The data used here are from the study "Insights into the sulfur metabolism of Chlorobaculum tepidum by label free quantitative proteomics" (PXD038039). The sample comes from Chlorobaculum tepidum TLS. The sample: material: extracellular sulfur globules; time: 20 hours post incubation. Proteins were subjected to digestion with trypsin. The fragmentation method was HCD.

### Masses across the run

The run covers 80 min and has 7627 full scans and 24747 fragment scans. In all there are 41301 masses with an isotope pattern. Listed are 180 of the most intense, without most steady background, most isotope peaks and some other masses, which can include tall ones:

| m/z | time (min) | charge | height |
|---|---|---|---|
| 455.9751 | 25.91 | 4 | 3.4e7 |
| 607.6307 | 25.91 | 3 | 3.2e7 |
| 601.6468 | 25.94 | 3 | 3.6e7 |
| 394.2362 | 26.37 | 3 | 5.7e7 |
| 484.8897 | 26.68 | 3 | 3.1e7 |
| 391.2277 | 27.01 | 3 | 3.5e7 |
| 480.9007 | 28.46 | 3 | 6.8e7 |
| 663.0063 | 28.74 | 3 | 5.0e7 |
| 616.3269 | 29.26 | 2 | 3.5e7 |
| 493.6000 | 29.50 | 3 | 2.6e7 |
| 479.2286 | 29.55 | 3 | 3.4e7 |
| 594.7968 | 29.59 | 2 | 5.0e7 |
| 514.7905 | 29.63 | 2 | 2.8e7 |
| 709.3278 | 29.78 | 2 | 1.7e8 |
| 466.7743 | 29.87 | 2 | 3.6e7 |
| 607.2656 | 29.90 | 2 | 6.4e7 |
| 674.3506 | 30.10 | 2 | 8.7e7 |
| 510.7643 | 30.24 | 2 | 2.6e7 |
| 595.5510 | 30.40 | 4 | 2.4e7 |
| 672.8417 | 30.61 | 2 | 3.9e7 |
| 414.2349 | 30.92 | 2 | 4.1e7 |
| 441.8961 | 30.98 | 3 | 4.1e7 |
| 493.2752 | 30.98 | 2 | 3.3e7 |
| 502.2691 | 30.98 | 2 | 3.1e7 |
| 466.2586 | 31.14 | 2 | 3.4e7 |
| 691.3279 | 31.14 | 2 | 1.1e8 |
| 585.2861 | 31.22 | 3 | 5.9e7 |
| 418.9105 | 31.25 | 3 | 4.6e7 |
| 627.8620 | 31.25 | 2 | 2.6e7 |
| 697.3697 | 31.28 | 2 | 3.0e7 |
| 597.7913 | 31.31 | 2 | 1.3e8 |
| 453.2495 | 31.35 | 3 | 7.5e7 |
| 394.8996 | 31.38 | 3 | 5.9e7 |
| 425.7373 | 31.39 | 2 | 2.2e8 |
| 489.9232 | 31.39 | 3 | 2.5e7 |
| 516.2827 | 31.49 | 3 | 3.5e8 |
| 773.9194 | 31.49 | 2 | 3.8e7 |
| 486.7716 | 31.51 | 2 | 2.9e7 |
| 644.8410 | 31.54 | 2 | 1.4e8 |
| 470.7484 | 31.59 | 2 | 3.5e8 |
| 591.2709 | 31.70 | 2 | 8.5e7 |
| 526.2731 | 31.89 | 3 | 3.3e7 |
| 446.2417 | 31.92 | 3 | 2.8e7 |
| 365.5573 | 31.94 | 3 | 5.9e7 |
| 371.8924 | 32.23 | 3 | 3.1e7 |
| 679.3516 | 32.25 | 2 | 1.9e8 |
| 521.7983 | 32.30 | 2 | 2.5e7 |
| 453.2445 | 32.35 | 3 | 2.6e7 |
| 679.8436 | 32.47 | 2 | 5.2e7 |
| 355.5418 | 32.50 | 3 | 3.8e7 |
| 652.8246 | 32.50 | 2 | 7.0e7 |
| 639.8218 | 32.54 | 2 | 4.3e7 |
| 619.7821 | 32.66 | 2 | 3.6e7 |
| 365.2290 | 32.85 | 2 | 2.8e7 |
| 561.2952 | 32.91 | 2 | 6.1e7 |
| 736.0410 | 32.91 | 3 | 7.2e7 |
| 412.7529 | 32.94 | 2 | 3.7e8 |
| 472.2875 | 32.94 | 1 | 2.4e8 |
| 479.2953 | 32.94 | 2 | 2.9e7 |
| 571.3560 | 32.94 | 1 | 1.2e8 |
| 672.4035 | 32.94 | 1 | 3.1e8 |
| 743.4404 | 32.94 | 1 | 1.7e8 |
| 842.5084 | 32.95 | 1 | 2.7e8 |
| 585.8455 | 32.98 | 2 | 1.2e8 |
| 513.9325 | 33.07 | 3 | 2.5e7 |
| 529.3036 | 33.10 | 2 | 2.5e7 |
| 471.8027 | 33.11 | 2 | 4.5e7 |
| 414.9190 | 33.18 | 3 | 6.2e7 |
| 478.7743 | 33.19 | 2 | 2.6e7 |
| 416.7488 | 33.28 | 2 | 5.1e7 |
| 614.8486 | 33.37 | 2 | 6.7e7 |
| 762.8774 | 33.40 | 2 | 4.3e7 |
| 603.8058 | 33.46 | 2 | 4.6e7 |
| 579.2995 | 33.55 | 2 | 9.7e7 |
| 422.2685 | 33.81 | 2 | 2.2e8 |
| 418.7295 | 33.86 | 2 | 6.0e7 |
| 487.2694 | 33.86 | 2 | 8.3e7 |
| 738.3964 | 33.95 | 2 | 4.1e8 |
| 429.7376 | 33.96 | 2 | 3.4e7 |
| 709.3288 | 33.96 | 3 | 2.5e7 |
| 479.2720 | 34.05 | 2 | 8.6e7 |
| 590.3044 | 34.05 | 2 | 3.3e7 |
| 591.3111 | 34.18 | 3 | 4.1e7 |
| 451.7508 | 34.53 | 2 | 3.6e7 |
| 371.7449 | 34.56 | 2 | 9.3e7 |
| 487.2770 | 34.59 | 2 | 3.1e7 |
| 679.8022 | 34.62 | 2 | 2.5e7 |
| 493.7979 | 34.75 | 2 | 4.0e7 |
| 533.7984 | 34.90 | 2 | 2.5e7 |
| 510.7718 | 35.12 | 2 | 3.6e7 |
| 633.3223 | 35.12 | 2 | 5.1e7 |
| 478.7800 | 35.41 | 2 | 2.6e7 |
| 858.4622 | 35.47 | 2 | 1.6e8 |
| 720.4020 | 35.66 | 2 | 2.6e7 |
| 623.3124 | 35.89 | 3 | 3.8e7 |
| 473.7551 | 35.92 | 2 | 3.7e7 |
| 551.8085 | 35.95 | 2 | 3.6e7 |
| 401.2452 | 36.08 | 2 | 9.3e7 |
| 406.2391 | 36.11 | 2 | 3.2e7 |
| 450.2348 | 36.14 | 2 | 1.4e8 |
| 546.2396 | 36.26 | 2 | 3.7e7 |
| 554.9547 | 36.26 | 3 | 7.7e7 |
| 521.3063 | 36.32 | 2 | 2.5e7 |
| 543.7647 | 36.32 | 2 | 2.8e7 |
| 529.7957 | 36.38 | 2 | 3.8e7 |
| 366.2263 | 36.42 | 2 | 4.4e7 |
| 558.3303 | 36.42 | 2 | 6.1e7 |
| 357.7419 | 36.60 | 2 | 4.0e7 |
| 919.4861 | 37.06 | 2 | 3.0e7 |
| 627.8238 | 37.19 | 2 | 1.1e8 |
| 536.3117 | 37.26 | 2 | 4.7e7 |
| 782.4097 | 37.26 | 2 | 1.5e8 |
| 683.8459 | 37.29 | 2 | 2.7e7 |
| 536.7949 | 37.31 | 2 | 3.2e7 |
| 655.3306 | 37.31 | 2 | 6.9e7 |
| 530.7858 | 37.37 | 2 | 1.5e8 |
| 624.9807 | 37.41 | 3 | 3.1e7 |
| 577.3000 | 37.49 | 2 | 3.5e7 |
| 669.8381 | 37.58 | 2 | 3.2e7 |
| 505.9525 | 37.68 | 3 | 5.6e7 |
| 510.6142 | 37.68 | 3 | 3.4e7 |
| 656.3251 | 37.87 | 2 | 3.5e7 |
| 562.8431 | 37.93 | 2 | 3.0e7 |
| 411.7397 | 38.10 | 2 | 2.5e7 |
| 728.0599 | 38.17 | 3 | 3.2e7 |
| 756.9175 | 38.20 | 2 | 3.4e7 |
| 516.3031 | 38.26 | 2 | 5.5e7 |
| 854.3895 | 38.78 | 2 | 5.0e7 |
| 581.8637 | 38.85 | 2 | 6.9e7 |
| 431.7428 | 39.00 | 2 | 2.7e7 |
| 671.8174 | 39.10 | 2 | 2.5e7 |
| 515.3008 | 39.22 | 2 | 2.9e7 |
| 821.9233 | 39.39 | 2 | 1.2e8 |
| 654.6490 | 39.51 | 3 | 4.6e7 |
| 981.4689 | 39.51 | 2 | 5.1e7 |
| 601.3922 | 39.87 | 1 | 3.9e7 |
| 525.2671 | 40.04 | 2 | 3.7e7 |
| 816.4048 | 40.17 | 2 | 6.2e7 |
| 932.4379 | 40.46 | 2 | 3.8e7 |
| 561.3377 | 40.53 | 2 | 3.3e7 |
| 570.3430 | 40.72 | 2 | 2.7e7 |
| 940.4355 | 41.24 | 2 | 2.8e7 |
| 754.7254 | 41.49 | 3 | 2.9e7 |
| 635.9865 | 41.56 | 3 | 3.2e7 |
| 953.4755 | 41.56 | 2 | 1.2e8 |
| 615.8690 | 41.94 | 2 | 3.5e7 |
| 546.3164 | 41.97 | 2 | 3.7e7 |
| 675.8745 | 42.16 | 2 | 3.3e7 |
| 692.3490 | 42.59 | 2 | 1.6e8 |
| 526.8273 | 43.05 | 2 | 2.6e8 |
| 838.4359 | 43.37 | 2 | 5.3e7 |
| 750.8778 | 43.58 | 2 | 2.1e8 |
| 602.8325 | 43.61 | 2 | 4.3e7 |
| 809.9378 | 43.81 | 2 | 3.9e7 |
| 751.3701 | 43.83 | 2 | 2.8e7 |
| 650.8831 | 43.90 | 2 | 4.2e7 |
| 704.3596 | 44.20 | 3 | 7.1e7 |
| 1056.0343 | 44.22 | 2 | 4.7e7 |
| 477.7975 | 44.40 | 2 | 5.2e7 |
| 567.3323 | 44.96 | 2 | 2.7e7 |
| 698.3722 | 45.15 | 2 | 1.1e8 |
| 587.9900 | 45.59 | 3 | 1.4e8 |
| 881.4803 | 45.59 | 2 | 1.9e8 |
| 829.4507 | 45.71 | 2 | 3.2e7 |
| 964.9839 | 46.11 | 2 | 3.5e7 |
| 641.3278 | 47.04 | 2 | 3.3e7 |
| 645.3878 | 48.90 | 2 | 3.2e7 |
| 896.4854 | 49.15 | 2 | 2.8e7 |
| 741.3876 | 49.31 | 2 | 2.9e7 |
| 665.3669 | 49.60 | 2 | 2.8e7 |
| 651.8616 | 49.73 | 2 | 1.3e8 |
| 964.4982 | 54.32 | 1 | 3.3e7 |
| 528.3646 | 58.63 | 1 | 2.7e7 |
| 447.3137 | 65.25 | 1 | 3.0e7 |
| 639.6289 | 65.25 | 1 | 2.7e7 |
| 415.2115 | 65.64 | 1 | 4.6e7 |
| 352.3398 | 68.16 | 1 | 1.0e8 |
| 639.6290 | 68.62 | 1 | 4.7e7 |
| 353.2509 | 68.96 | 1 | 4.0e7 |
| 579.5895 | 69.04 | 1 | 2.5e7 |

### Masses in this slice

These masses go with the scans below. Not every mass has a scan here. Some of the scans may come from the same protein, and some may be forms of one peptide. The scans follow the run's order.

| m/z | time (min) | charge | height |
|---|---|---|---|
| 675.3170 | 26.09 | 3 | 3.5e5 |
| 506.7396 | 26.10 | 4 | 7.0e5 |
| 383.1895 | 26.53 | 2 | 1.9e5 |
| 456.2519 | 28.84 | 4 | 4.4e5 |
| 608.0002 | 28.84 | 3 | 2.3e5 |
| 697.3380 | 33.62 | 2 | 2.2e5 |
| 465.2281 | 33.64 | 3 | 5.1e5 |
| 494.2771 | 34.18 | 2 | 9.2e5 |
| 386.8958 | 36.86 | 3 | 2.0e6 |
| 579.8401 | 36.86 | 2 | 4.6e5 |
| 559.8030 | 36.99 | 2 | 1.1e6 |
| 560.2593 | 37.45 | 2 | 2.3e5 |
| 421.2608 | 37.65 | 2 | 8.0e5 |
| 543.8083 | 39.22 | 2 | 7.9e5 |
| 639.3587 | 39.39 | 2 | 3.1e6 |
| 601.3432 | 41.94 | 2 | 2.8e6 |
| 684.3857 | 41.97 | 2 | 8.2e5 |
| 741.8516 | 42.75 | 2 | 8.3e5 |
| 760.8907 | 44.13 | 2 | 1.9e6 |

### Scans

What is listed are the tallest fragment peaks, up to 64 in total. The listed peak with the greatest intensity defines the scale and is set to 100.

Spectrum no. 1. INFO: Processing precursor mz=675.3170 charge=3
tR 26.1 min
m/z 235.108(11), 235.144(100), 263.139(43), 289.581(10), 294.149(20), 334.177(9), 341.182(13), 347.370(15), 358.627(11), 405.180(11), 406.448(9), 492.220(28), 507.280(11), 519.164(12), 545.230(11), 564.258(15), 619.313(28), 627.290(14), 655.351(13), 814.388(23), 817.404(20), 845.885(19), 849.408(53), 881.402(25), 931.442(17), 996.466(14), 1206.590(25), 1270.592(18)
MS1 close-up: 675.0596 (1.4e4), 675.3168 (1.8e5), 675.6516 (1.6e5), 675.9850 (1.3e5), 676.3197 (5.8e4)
Rank 1: VYAGPEHPHAAQM(ox)PVEM(ox)K
Assignment confidence: 90%
Protein: Large ribosomal subunit protein uL13 (rplM, Q8KBK4)
Explained peaks:
m/z 235.108: internal-YA
m/z 235.144: a2
m/z 263.139: b2
m/z 294.149: y2
m/z 334.177: b3
m/z 405.180: y3-H2O
m/z 564.258: y15³⁺
m/z 619.313: y5
m/z 627.290: y11-NH3²⁺
m/z 845.885: y15²⁺
m/z 849.408: y16-CH4SO²⁺
m/z 881.402: y16²⁺
m/z 1206.590: y11-CH4SO
m/z 1270.592: y11

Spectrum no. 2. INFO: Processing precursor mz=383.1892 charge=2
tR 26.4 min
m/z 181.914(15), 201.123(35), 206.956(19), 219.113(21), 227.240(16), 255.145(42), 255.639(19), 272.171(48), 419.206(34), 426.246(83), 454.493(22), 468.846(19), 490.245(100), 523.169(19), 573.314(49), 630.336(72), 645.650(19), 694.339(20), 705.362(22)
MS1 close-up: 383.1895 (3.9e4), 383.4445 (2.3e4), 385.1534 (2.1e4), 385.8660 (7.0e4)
Rank 1: AGFAM(ox)PR
Assignment confidence: 99%
Protein: Molybdopterin molybdenumtransferase (moeA, Q8KCT1)
Explained peaks:
m/z 255.145: y2-NH3
m/z 272.171: y2
m/z 419.206: y3
m/z 426.246: y4-CH4SO
m/z 490.245: y4
m/z 573.314: y5-CH4SO
m/z 630.336: y6-CH4SO
m/z 694.339: y6

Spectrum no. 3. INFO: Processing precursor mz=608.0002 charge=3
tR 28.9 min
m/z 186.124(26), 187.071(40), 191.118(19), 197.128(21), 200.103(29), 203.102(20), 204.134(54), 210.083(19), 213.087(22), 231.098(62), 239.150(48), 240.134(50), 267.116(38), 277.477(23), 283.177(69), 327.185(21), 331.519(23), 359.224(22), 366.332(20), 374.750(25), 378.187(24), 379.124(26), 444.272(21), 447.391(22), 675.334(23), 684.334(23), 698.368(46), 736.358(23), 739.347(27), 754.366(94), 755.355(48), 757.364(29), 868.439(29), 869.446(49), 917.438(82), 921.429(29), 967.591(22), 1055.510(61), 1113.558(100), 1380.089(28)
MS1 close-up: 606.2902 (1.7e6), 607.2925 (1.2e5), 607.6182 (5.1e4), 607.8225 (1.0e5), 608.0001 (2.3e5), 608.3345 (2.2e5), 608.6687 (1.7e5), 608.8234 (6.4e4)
Rank 1: VAQKPGKPVYFGTTGSGK
Assignment confidence: 90%
Protein: Molybdopterin molybdenumtransferase (moeA, Q8KCT1)
Explained peaks:
m/z 186.124: y2-H2O
m/z 204.134: y2
m/z 283.177: internal-KPG
m/z 444.272: b9-H2O²⁺
m/z 698.368: y14²⁺
m/z 736.358: y8-H2O
m/z 754.366: y8
m/z 917.438: y9
m/z 1113.558: y11

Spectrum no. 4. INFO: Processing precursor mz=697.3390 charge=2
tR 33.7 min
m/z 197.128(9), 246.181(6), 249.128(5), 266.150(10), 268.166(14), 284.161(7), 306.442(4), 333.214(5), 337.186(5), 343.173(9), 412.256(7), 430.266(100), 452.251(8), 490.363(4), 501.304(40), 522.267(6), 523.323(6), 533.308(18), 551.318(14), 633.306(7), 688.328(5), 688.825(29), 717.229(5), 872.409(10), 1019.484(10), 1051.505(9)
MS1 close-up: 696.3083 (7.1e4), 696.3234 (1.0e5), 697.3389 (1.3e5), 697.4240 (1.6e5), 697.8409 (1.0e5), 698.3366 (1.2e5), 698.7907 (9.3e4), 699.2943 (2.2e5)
Rank 1: RADEAISEFAER
Assignment confidence: 90%
Protein: DUF1015 domain-containing protein (CT0137, Q8KG31)
Explained peaks:
m/z 343.173: b3
m/z 522.267: y4
m/z 633.306: y5-H2O
m/z 688.328: parent-H2O²⁺
m/z 688.825: parent-NH3²⁺
m/z 872.409: b8
m/z 1019.484: b9
m/z 1051.505: y9

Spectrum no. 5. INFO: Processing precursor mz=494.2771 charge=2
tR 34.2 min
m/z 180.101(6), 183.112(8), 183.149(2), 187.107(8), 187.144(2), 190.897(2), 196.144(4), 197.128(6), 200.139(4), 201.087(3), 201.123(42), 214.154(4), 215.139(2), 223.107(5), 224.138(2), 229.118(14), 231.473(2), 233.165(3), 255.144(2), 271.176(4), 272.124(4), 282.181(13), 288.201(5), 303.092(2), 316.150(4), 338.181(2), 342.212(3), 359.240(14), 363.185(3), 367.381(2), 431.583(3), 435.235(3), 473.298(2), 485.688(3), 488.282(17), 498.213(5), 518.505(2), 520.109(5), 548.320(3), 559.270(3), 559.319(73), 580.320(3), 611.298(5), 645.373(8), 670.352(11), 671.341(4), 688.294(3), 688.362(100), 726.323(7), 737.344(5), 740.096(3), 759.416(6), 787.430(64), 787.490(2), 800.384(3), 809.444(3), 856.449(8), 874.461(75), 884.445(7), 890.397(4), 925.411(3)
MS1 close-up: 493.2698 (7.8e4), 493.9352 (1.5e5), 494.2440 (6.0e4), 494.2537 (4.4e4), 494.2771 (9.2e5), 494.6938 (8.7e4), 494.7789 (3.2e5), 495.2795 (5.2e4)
Rank 1: LSVEAEALR
Assignment confidence: 99%
Protein: Molybdopterin molybdenumtransferase (moeA, Q8KCT1)
Explained peaks:
m/z 183.112: b2-H2O
m/z 187.107: internal-SV
m/z 201.087: internal-EA
m/z 201.123: b2
m/z 229.118: internal-VE
m/z 271.176: y2-NH3
m/z 272.124: internal-AEA
m/z 282.181: b3-H2O
m/z 288.201: y2
m/z 316.150: internal-SVE
m/z 342.212: y3-NH3
m/z 359.240: y3
m/z 488.282: y4
m/z 559.319: y5
m/z 611.298: b6-H2O
m/z 670.352: y6-H2O
m/z 671.341: y6-NH3
m/z 688.362: y6
m/z 787.430: y7
m/z 856.449: y8-H2O
m/z 874.461: y8

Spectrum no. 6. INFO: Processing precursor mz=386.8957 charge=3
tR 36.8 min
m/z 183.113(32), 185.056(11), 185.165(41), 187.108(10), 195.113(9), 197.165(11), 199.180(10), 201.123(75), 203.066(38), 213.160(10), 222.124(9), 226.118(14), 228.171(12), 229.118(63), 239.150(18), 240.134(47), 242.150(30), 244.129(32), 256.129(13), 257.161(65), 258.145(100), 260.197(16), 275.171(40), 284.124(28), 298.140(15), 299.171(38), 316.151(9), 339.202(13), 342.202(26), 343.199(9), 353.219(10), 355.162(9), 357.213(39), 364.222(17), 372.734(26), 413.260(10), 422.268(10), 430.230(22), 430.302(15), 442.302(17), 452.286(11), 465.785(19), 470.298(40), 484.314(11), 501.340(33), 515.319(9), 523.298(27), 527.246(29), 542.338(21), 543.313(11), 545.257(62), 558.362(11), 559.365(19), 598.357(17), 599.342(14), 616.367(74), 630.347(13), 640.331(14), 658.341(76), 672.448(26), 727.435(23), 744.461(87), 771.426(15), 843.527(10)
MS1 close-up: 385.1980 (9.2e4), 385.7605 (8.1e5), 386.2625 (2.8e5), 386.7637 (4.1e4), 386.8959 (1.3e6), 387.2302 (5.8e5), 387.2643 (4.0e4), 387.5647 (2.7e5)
Rank 1: IDSVKDLLQK
Assignment confidence: 99%
Protein: Large ribosomal subunit protein uL13 (rplM, Q8KBK4)
Explained peaks:
m/z 185.056: internal-DS-H2O
m/z 187.108: internal-SV
m/z 201.123: a2
m/z 203.066: internal-DS
m/z 228.171: internal-VK
m/z 229.118: b2
m/z 242.150: internal-LQ
m/z 244.129: internal-KD
m/z 257.161: y2-H2O
m/z 258.145: y2-NH3
m/z 275.171: y2
m/z 298.140: b3-H2O
m/z 316.151: b3
m/z 342.202: internal-DLL
m/z 343.199: internal-VKD
m/z 357.213: internal-KDL
m/z 364.222: y6-NH3²⁺
m/z 372.734: y6²⁺
m/z 413.260: y7-H2O²⁺
m/z 422.268: y7²⁺
m/z 430.230: internal-DSVK
m/z 465.785: y8²⁺
m/z 470.298: internal-KDLL
m/z 484.314: y4-NH3
m/z 501.340: y4
m/z 515.319: a5
m/z 523.298: y9²⁺
m/z 543.313: b5
m/z 598.357: y5-H2O
m/z 599.342: y5-NH3
m/z 616.367: y5
m/z 630.347: a6
m/z 640.331: b6-H2O
m/z 658.341: b6
m/z 727.435: y6-NH3
m/z 744.461: y6
m/z 771.426: b7
m/z 843.527: y7

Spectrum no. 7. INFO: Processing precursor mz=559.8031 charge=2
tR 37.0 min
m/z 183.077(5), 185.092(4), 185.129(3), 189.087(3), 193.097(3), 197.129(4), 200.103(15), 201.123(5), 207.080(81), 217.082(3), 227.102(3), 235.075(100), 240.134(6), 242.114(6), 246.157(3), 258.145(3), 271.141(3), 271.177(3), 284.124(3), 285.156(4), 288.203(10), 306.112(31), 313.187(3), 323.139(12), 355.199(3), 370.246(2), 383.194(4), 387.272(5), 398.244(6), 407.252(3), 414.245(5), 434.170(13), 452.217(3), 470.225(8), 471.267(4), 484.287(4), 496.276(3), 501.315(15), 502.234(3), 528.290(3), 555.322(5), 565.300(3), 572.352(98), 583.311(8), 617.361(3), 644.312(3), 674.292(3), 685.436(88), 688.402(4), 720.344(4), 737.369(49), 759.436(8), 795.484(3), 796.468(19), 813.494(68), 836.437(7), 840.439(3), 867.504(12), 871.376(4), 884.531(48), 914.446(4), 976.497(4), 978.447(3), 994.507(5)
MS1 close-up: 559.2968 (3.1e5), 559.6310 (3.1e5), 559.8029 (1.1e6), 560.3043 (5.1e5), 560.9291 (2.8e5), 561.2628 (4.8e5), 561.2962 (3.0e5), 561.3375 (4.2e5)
Rank 1: M(diox)AAQIANVLR
Assignment confidence: 80%
Protein: Large ribosomal subunit protein uL13 (rplM, Q8KBK4), if the peptide is right
Explained peaks:
m/z 185.129: internal-IA
m/z 200.103: internal-AQ
m/z 207.080: a2
m/z 235.075: b2
m/z 271.141: internal-AAQ
m/z 271.177: y2-NH3
m/z 285.156: internal-ANV
m/z 288.203: y2
m/z 306.112: b3
m/z 313.187: internal-AQI
m/z 370.246: y3-NH3
m/z 387.272: y3
m/z 407.252: y7²⁺
m/z 434.170: b4
m/z 484.287: y4-NH3
m/z 501.315: y4
m/z 555.322: y5-NH3
m/z 572.352: y5
m/z 685.436: y6
m/z 796.468: y7-NH3
m/z 813.494: y7
m/z 867.504: y8-NH3
m/z 884.531: y8

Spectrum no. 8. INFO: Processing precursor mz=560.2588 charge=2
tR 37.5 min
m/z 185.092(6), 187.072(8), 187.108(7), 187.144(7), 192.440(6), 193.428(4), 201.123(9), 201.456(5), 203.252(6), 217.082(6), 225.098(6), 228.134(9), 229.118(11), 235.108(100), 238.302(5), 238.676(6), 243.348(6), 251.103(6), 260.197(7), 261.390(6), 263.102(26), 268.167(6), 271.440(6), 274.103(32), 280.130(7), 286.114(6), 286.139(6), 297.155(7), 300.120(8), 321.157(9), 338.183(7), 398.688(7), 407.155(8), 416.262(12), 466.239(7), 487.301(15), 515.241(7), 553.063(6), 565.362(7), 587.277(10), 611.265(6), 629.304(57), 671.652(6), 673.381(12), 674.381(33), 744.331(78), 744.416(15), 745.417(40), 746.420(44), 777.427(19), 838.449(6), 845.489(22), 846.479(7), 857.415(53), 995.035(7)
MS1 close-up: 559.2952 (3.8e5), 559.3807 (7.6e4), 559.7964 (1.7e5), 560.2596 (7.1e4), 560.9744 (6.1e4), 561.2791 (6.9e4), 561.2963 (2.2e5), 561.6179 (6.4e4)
Rank 1: DFIDYQYR
Assignment confidence: 99%
Protein: DNA repair protein RecN (recN, Q8KC12)
Explained peaks:
m/z 201.123: internal-ID-CO
m/z 229.118: internal-ID
m/z 235.108: a2
m/z 263.102: b2
m/z 321.157: y2-NH3
m/z 338.183: y2
m/z 407.155: internal-DYQ
m/z 466.239: y3
m/z 629.304: y4
m/z 744.331: y5
m/z 857.415: y6
Apparently also in the isolation window: SGEVAWAGIAR [z=2] - b3 274.103, y4 416.262, y5 487.301, y6 673.381, y7 744.416

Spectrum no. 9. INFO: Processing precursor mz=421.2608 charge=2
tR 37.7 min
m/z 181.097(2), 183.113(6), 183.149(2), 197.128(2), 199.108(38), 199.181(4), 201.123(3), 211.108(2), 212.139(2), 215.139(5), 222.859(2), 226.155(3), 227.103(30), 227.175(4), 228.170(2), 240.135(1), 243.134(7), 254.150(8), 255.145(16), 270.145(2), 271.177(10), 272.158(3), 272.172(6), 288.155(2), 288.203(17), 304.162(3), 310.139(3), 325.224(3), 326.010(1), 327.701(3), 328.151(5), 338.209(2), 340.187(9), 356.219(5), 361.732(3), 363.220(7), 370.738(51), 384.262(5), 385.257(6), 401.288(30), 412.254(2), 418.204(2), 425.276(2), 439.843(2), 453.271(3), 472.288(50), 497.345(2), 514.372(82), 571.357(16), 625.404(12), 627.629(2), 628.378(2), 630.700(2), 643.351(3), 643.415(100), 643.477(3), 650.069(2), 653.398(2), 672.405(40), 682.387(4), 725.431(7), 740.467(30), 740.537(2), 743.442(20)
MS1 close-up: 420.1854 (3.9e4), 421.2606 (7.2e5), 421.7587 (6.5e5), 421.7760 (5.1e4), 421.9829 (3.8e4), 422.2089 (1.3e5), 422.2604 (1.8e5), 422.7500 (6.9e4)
Rank 1: TPELILR
Assignment confidence: 99%
Protein: DNA repair protein RecN (recN, Q8KC12)
Explained peaks:
m/z 181.097: b2-H2O
m/z 199.108: b2
m/z 199.181: internal-LI-CO
m/z 215.139: internal-EL-CO
m/z 227.103: internal-PE
m/z 227.175: internal-LI
m/z 243.134: internal-EL
m/z 271.177: y2-NH3
m/z 288.203: y2
m/z 310.139: b3-H2O
m/z 328.151: b3
m/z 338.209: internal-ELI-H2O
m/z 340.187: internal-PEL
m/z 356.219: internal-ELI
m/z 361.732: y6-H2O²⁺
m/z 370.738: y6²⁺
m/z 384.262: y3-NH3
m/z 401.288: y3
m/z 412.254: parent-H2O²⁺
m/z 453.271: internal-PELI
m/z 497.345: y4-NH3
m/z 514.372: y4
m/z 625.404: y5-H2O
m/z 643.415: y5
m/z 740.467: y6
Apparently also in the isolation window: VATVSLPR [z=2] - b3 272.158, y2 272.172, y3 385.257, y4 472.288, y5 571.357, y6 672.405, y7 743.442

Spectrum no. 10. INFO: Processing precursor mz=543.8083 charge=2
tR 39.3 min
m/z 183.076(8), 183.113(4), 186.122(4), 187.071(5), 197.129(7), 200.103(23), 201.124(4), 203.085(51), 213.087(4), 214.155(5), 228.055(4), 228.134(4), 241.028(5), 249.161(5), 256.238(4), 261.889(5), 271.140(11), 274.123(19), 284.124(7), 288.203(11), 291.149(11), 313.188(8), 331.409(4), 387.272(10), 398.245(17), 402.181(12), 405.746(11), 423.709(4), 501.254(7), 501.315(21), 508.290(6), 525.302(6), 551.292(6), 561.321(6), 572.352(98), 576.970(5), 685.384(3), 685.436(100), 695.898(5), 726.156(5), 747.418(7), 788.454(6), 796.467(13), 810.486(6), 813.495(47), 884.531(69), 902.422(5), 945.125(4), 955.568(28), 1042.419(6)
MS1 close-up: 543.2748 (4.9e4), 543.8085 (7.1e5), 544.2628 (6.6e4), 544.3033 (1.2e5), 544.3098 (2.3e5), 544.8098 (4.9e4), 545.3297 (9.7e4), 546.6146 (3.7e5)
Rank 1: MAAQIANVLR
Assignment confidence: 99%
Protein: Large ribosomal subunit protein uL13 (rplM, Q8KBK4)
Explained peaks:
m/z 200.103: internal-AQ
m/z 203.085: b2
m/z 271.140: internal-AAQ
m/z 274.123: b3
m/z 288.203: y2
m/z 313.188: internal-AQI
m/z 387.272: y3
m/z 402.181: b4
m/z 501.315: y4
m/z 572.352: y5
m/z 685.436: y6
m/z 796.467: y7-NH3
m/z 813.495: y7
m/z 884.531: y8
m/z 955.568: y9

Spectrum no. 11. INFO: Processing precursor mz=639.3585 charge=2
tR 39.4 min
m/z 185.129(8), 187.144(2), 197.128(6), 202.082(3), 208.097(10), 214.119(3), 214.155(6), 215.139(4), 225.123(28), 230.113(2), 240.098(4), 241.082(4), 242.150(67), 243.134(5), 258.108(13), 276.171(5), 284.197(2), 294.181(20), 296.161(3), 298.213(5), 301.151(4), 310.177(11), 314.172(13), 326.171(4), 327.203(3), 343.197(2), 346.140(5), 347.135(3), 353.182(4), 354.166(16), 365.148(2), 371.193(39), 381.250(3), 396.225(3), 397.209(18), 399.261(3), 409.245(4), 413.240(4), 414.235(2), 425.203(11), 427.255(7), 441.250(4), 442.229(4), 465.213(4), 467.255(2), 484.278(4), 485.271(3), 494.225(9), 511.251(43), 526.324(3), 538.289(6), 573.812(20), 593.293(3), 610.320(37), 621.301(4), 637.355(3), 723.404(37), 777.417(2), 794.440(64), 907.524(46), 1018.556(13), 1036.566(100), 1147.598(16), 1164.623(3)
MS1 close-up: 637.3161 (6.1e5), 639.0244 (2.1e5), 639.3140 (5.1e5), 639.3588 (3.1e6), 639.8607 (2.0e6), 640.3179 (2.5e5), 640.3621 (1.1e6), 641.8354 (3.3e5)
Rank 1: LQELALVNSYK
Assignment confidence: 99%
Protein: Heterodisulfide reductase, subunit C/succinate dehydrogenase, subunit C (CT1245, Q8KD12)
Explained peaks:
m/z 185.129: internal-LA
m/z 202.082: internal-NS
m/z 214.119: internal-VN
m/z 214.155: a2
m/z 215.139: internal-EL-CO
m/z 225.123: b2-NH3
m/z 230.113: internal-QE-CO
m/z 240.098: internal-QE-H2O
m/z 242.150: b2
m/z 243.134: internal-EL
m/z 258.108: internal-QE
m/z 284.197: internal-ALV
m/z 296.161: internal-ELA-H2O
m/z 298.213: internal-LAL
m/z 301.151: internal-VNS
m/z 310.177: y2
m/z 314.172: internal-ELA
m/z 327.203: internal-LVN
m/z 343.197: a3
m/z 347.135: internal-NSY-H2O
m/z 353.182: b3-H2O
m/z 354.166: b3-NH3
m/z 365.148: internal-NSY
m/z 371.193: b3
m/z 397.209: y3
m/z 414.235: internal-LVNS
m/z 427.255: internal-ELAL
m/z 442.229: internal-QELA
m/z 467.255: b4-NH3
m/z 484.278: b4
m/z 494.225: y4-NH3
m/z 511.251: y4
m/z 538.289: b5-NH3
m/z 573.812: y10-H2O²⁺
m/z 593.293: y5-NH3
m/z 610.320: y5
m/z 723.404: y6
m/z 777.417: y7-NH3
m/z 794.440: y7
m/z 907.524: y8
m/z 1018.556: y9-H2O
m/z 1036.566: y9
m/z 1147.598: y10-NH3
m/z 1164.623: y10

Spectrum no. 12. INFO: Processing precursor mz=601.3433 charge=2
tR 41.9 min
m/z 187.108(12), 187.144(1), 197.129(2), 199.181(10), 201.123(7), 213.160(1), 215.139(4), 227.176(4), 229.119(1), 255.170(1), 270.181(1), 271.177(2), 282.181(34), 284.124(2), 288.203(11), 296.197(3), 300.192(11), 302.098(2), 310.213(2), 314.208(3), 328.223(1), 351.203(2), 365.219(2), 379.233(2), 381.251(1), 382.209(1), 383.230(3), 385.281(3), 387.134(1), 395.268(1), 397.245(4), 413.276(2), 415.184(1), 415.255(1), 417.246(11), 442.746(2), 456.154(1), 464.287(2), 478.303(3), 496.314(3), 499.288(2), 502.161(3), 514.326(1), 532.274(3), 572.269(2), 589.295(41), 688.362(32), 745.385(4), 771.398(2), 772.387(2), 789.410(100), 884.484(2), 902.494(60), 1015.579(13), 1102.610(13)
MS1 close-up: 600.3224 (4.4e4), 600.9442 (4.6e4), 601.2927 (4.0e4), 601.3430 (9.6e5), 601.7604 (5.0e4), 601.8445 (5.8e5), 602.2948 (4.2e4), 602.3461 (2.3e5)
Rank 1: VSIITVGDELR
Assignment confidence: 99%
Protein: Molybdopterin molybdenumtransferase (moeA, Q8KCT1)
Explained peaks:
m/z 187.108: b2
m/z 187.144: internal-IT-CO
m/z 197.129: internal-IT-H2O
m/z 199.181: internal-II-CO
m/z 201.123: internal-SI
m/z 215.139: internal-IT
m/z 227.176: internal-II
m/z 271.177: y2-NH3
m/z 282.181: b3-H2O
m/z 288.203: y2
m/z 296.197: internal-SII-H2O
m/z 300.192: b3
m/z 302.098: internal-GDE
m/z 310.213: internal-IIT-H2O
m/z 314.208: internal-SII
m/z 328.223: internal-IIT
m/z 385.281: a4
m/z 395.268: b4-H2O
m/z 413.276: b4
m/z 415.184: internal-GDEL
m/z 415.255: internal-SIIT
m/z 417.246: y3
m/z 442.746: y8-H2O²⁺
m/z 496.314: b5-H2O
m/z 499.288: y9-H2O²⁺
m/z 514.326: b5
m/z 532.274: y4
m/z 572.269: y5-NH3
m/z 589.295: y5
m/z 688.362: y6
m/z 771.398: y7-H2O
m/z 772.387: y7-NH3
m/z 789.410: y7
m/z 884.484: y8-H2O
m/z 902.494: y8
m/z 1015.579: y9
m/z 1102.610: y10

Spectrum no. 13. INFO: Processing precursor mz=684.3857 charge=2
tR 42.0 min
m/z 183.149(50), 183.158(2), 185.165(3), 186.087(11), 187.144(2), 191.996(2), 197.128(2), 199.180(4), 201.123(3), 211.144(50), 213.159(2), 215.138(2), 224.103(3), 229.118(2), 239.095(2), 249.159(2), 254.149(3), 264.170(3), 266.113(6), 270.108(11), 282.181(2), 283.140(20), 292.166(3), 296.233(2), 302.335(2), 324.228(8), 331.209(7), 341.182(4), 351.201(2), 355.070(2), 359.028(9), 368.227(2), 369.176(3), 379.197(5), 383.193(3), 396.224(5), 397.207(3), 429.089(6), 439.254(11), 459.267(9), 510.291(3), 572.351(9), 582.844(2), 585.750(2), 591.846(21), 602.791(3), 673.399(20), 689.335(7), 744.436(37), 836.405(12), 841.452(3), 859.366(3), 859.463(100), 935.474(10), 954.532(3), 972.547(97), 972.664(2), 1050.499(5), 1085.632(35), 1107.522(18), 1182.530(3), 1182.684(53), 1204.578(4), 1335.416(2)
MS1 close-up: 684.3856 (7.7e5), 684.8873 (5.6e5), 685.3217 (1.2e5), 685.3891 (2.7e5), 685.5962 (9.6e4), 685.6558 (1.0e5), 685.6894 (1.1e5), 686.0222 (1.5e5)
Rank 1: NAPLIDATLQGVR
Assignment confidence: 99%
Protein: DUF1015 domain-containing protein (CT0137, Q8KG31)
Explained peaks:
m/z 183.149: internal-PL-CO
m/z 186.087: b2
m/z 187.144: internal-TL-CO
m/z 197.128: internal-TL-H2O
m/z 201.123: internal-ID-CO
m/z 211.144: internal-PL
m/z 215.138: internal-TL
m/z 229.118: internal-ID
m/z 266.113: b3-NH3
m/z 282.181: internal-APL
m/z 283.140: b3
m/z 324.228: internal-PLI
m/z 331.209: y3
m/z 368.227: a4
m/z 379.197: b4-NH3
m/z 396.224: b4
m/z 439.254: internal-PLID
m/z 459.267: y4
m/z 510.291: internal-PLIDA
m/z 572.351: y5
m/z 582.844: y11-H2O²⁺
m/z 591.846: y11²⁺
m/z 673.399: y6
m/z 744.436: y7
m/z 841.452: y8-H2O
m/z 859.463: y8
m/z 954.532: y9-H2O
m/z 972.547: y9
m/z 1085.632: y10
m/z 1182.684: y11

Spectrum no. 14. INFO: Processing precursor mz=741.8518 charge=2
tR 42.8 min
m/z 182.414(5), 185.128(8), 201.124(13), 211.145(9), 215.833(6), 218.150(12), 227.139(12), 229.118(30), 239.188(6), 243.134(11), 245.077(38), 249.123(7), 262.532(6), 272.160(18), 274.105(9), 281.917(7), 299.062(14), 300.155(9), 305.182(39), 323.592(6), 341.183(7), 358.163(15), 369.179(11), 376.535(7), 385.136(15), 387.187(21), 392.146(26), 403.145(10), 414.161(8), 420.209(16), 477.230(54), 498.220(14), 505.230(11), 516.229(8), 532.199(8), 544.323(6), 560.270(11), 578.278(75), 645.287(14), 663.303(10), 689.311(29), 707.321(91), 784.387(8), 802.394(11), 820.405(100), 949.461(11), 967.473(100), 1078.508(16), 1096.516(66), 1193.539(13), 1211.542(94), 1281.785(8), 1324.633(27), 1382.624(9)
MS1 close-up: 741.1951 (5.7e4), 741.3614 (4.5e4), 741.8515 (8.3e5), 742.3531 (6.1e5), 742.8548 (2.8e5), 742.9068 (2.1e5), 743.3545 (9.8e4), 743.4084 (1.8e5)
Rank 1: SALDEFLETGDSAK
Assignment confidence: 99%
Protein: DUF1015 domain-containing protein (CT0137, Q8KG31)
Explained peaks:
m/z 185.128: internal-AL
m/z 201.124: y2-NH3
m/z 218.150: y2
m/z 229.118: internal-LD
m/z 243.134: internal-LE
m/z 245.077: internal-DE
m/z 272.160: b3
m/z 274.105: internal-TGD
m/z 300.155: internal-ALD
m/z 305.182: y3
m/z 358.163: internal-LDE
m/z 369.179: b4-H2O
m/z 387.187: b4
m/z 392.146: internal-DEF
m/z 403.145: internal-ETGD
m/z 420.209: y4
m/z 477.230: y5
m/z 498.220: b5-H2O
m/z 505.230: internal-LDEF
m/z 516.229: b5
m/z 560.270: y6-H2O
m/z 578.278: y6
m/z 645.287: b6-H2O
m/z 663.303: b6
m/z 689.311: y7-H2O
m/z 707.321: y7
m/z 802.394: y8-H2O
m/z 820.405: y8
m/z 949.461: y9-H2O
m/z 967.473: y9
m/z 1078.508: y10-H2O
m/z 1096.516: y10
m/z 1193.539: y11-H2O
m/z 1211.542: y11
m/z 1324.633: y12

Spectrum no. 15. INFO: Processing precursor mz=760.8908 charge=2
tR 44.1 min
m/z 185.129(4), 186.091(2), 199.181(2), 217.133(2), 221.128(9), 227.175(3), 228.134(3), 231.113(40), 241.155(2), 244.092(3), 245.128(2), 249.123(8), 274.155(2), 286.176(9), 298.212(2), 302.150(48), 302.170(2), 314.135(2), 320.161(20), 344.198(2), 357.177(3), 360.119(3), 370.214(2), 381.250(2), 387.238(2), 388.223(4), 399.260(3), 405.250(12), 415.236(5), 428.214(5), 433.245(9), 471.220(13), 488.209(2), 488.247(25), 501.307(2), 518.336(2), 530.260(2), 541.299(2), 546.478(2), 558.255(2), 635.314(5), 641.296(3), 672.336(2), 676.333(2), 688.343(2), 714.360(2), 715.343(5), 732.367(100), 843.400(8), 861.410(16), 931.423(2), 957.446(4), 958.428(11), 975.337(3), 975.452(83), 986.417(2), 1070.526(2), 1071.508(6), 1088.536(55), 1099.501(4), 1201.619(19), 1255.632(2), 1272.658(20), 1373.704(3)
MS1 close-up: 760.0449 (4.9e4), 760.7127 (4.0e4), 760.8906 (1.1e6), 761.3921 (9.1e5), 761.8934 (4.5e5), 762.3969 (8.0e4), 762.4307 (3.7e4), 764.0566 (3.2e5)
Rank 1: FTALLNEPFPTDR
Assignment confidence: 99%
Protein: Molybdopterin molybdenumtransferase (moeA, Q8KCT1)
Explained peaks:
m/z 185.129: internal-AL
m/z 199.181: internal-LL-CO
m/z 217.133: internal-PF-CO
m/z 221.128: a2
m/z 227.175: internal-LL
m/z 228.134: internal-LN
m/z 231.113: b2-H2O
m/z 244.092: internal-NE
m/z 245.128: internal-PF
m/z 249.123: b2
m/z 286.176: internal-TAL
m/z 298.212: internal-ALL
m/z 302.150: b3-H2O
m/z 314.135: internal-PTD
m/z 320.161: b3
m/z 357.177: internal-LNE
m/z 399.260: internal-TALL
m/z 405.250: a4
m/z 415.236: b4-H2O
m/z 433.245: b4
m/z 471.220: y4-NH3
m/z 488.247: y4
m/z 558.255: internal-PFPTD
m/z 635.314: y5
m/z 714.360: y6-H2O
m/z 715.343: y6-NH3
m/z 732.367: y6
m/z 843.400: y7-H2O
m/z 861.410: y7
m/z 957.446: y8-H2O
m/z 958.428: y8-NH3
m/z 975.452: y8
m/z 1070.526: y9-H2O
m/z 1071.508: y9-NH3
m/z 1088.536: y9
m/z 1201.619: y10
m/z 1255.632: y11-NH3
m/z 1272.658: y11
m/z 1373.704: y12

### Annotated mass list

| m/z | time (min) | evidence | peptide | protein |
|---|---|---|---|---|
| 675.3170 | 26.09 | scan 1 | VYAGPEHPHAAQM(ox)PVEM(ox)K | rplM |
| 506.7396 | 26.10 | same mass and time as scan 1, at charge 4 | VYAGPEHPHAAQM(ox)PVEM(ox)K | rplM |
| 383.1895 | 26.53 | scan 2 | AGFAM(ox)PR | moeA |
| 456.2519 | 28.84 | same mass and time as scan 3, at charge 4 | VAQKPGKPVYFGTTGSGK | moeA |
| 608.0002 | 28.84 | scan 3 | VAQKPGKPVYFGTTGSGK | moeA |
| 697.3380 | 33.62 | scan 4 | RADEAISEFAER | DUF1015 domain-containing protein (Q8KG31) |
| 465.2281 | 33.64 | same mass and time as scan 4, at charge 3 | RADEAISEFAER | DUF1015 domain-containing protein (Q8KG31) |
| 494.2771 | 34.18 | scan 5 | LSVEAEALR | moeA |
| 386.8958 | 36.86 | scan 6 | IDSVKDLLQK | rplM |
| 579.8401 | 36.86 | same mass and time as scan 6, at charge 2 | IDSVKDLLQK | rplM |
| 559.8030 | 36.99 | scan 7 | M(diox)AAQIANVLR (uncertain) | rplM, if the peptide is right |
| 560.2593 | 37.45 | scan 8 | DFIDYQYR | recN |
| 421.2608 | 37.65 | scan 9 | TPELILR | recN |
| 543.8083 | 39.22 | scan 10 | MAAQIANVLR | rplM |
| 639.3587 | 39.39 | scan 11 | LQELALVNSYK | Heterodisulfide reductase, subunit C/succinate dehydrogenase, subunit C (Q8KD12) |
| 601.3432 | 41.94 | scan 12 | VSIITVGDELR | moeA |
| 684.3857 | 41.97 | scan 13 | NAPLIDATLQGVR | DUF1015 domain-containing protein (Q8KG31) |
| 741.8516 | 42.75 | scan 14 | SALDEFLETGDSAK | DUF1015 domain-containing protein (Q8KG31) |
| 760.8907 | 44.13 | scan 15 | FTALLNEPFPTDR | moeA |

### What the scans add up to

- Scans 1, 6 and 10: 3 peptides of Large ribosomal subunit protein uL13 (rplM, Q8KBK4). These scans cover residues 34-43, 92-101 and 130-147 of its 150 residues. Scan 7 may belong here too.
- Scans 2, 3, 5, 12 and 15: 5 peptides of Molybdopterin molybdenumtransferase (moeA, Q8KCT1). These scans cover residues 58-64, 198-208, 295-312, 348-360 and 370-378 of its 426 residues.
- Scans 4, 13 and 14: 3 peptides of DUF1015 domain-containing protein (CT0137, Q8KG31). These scans cover residues 155-179 and 287-300 of its 427 residues.
- Scans 8 and 9: 2 peptides of DNA repair protein RecN (recN, Q8KC12). These scans cover residues 88-94 and 188-195 of its 568 residues.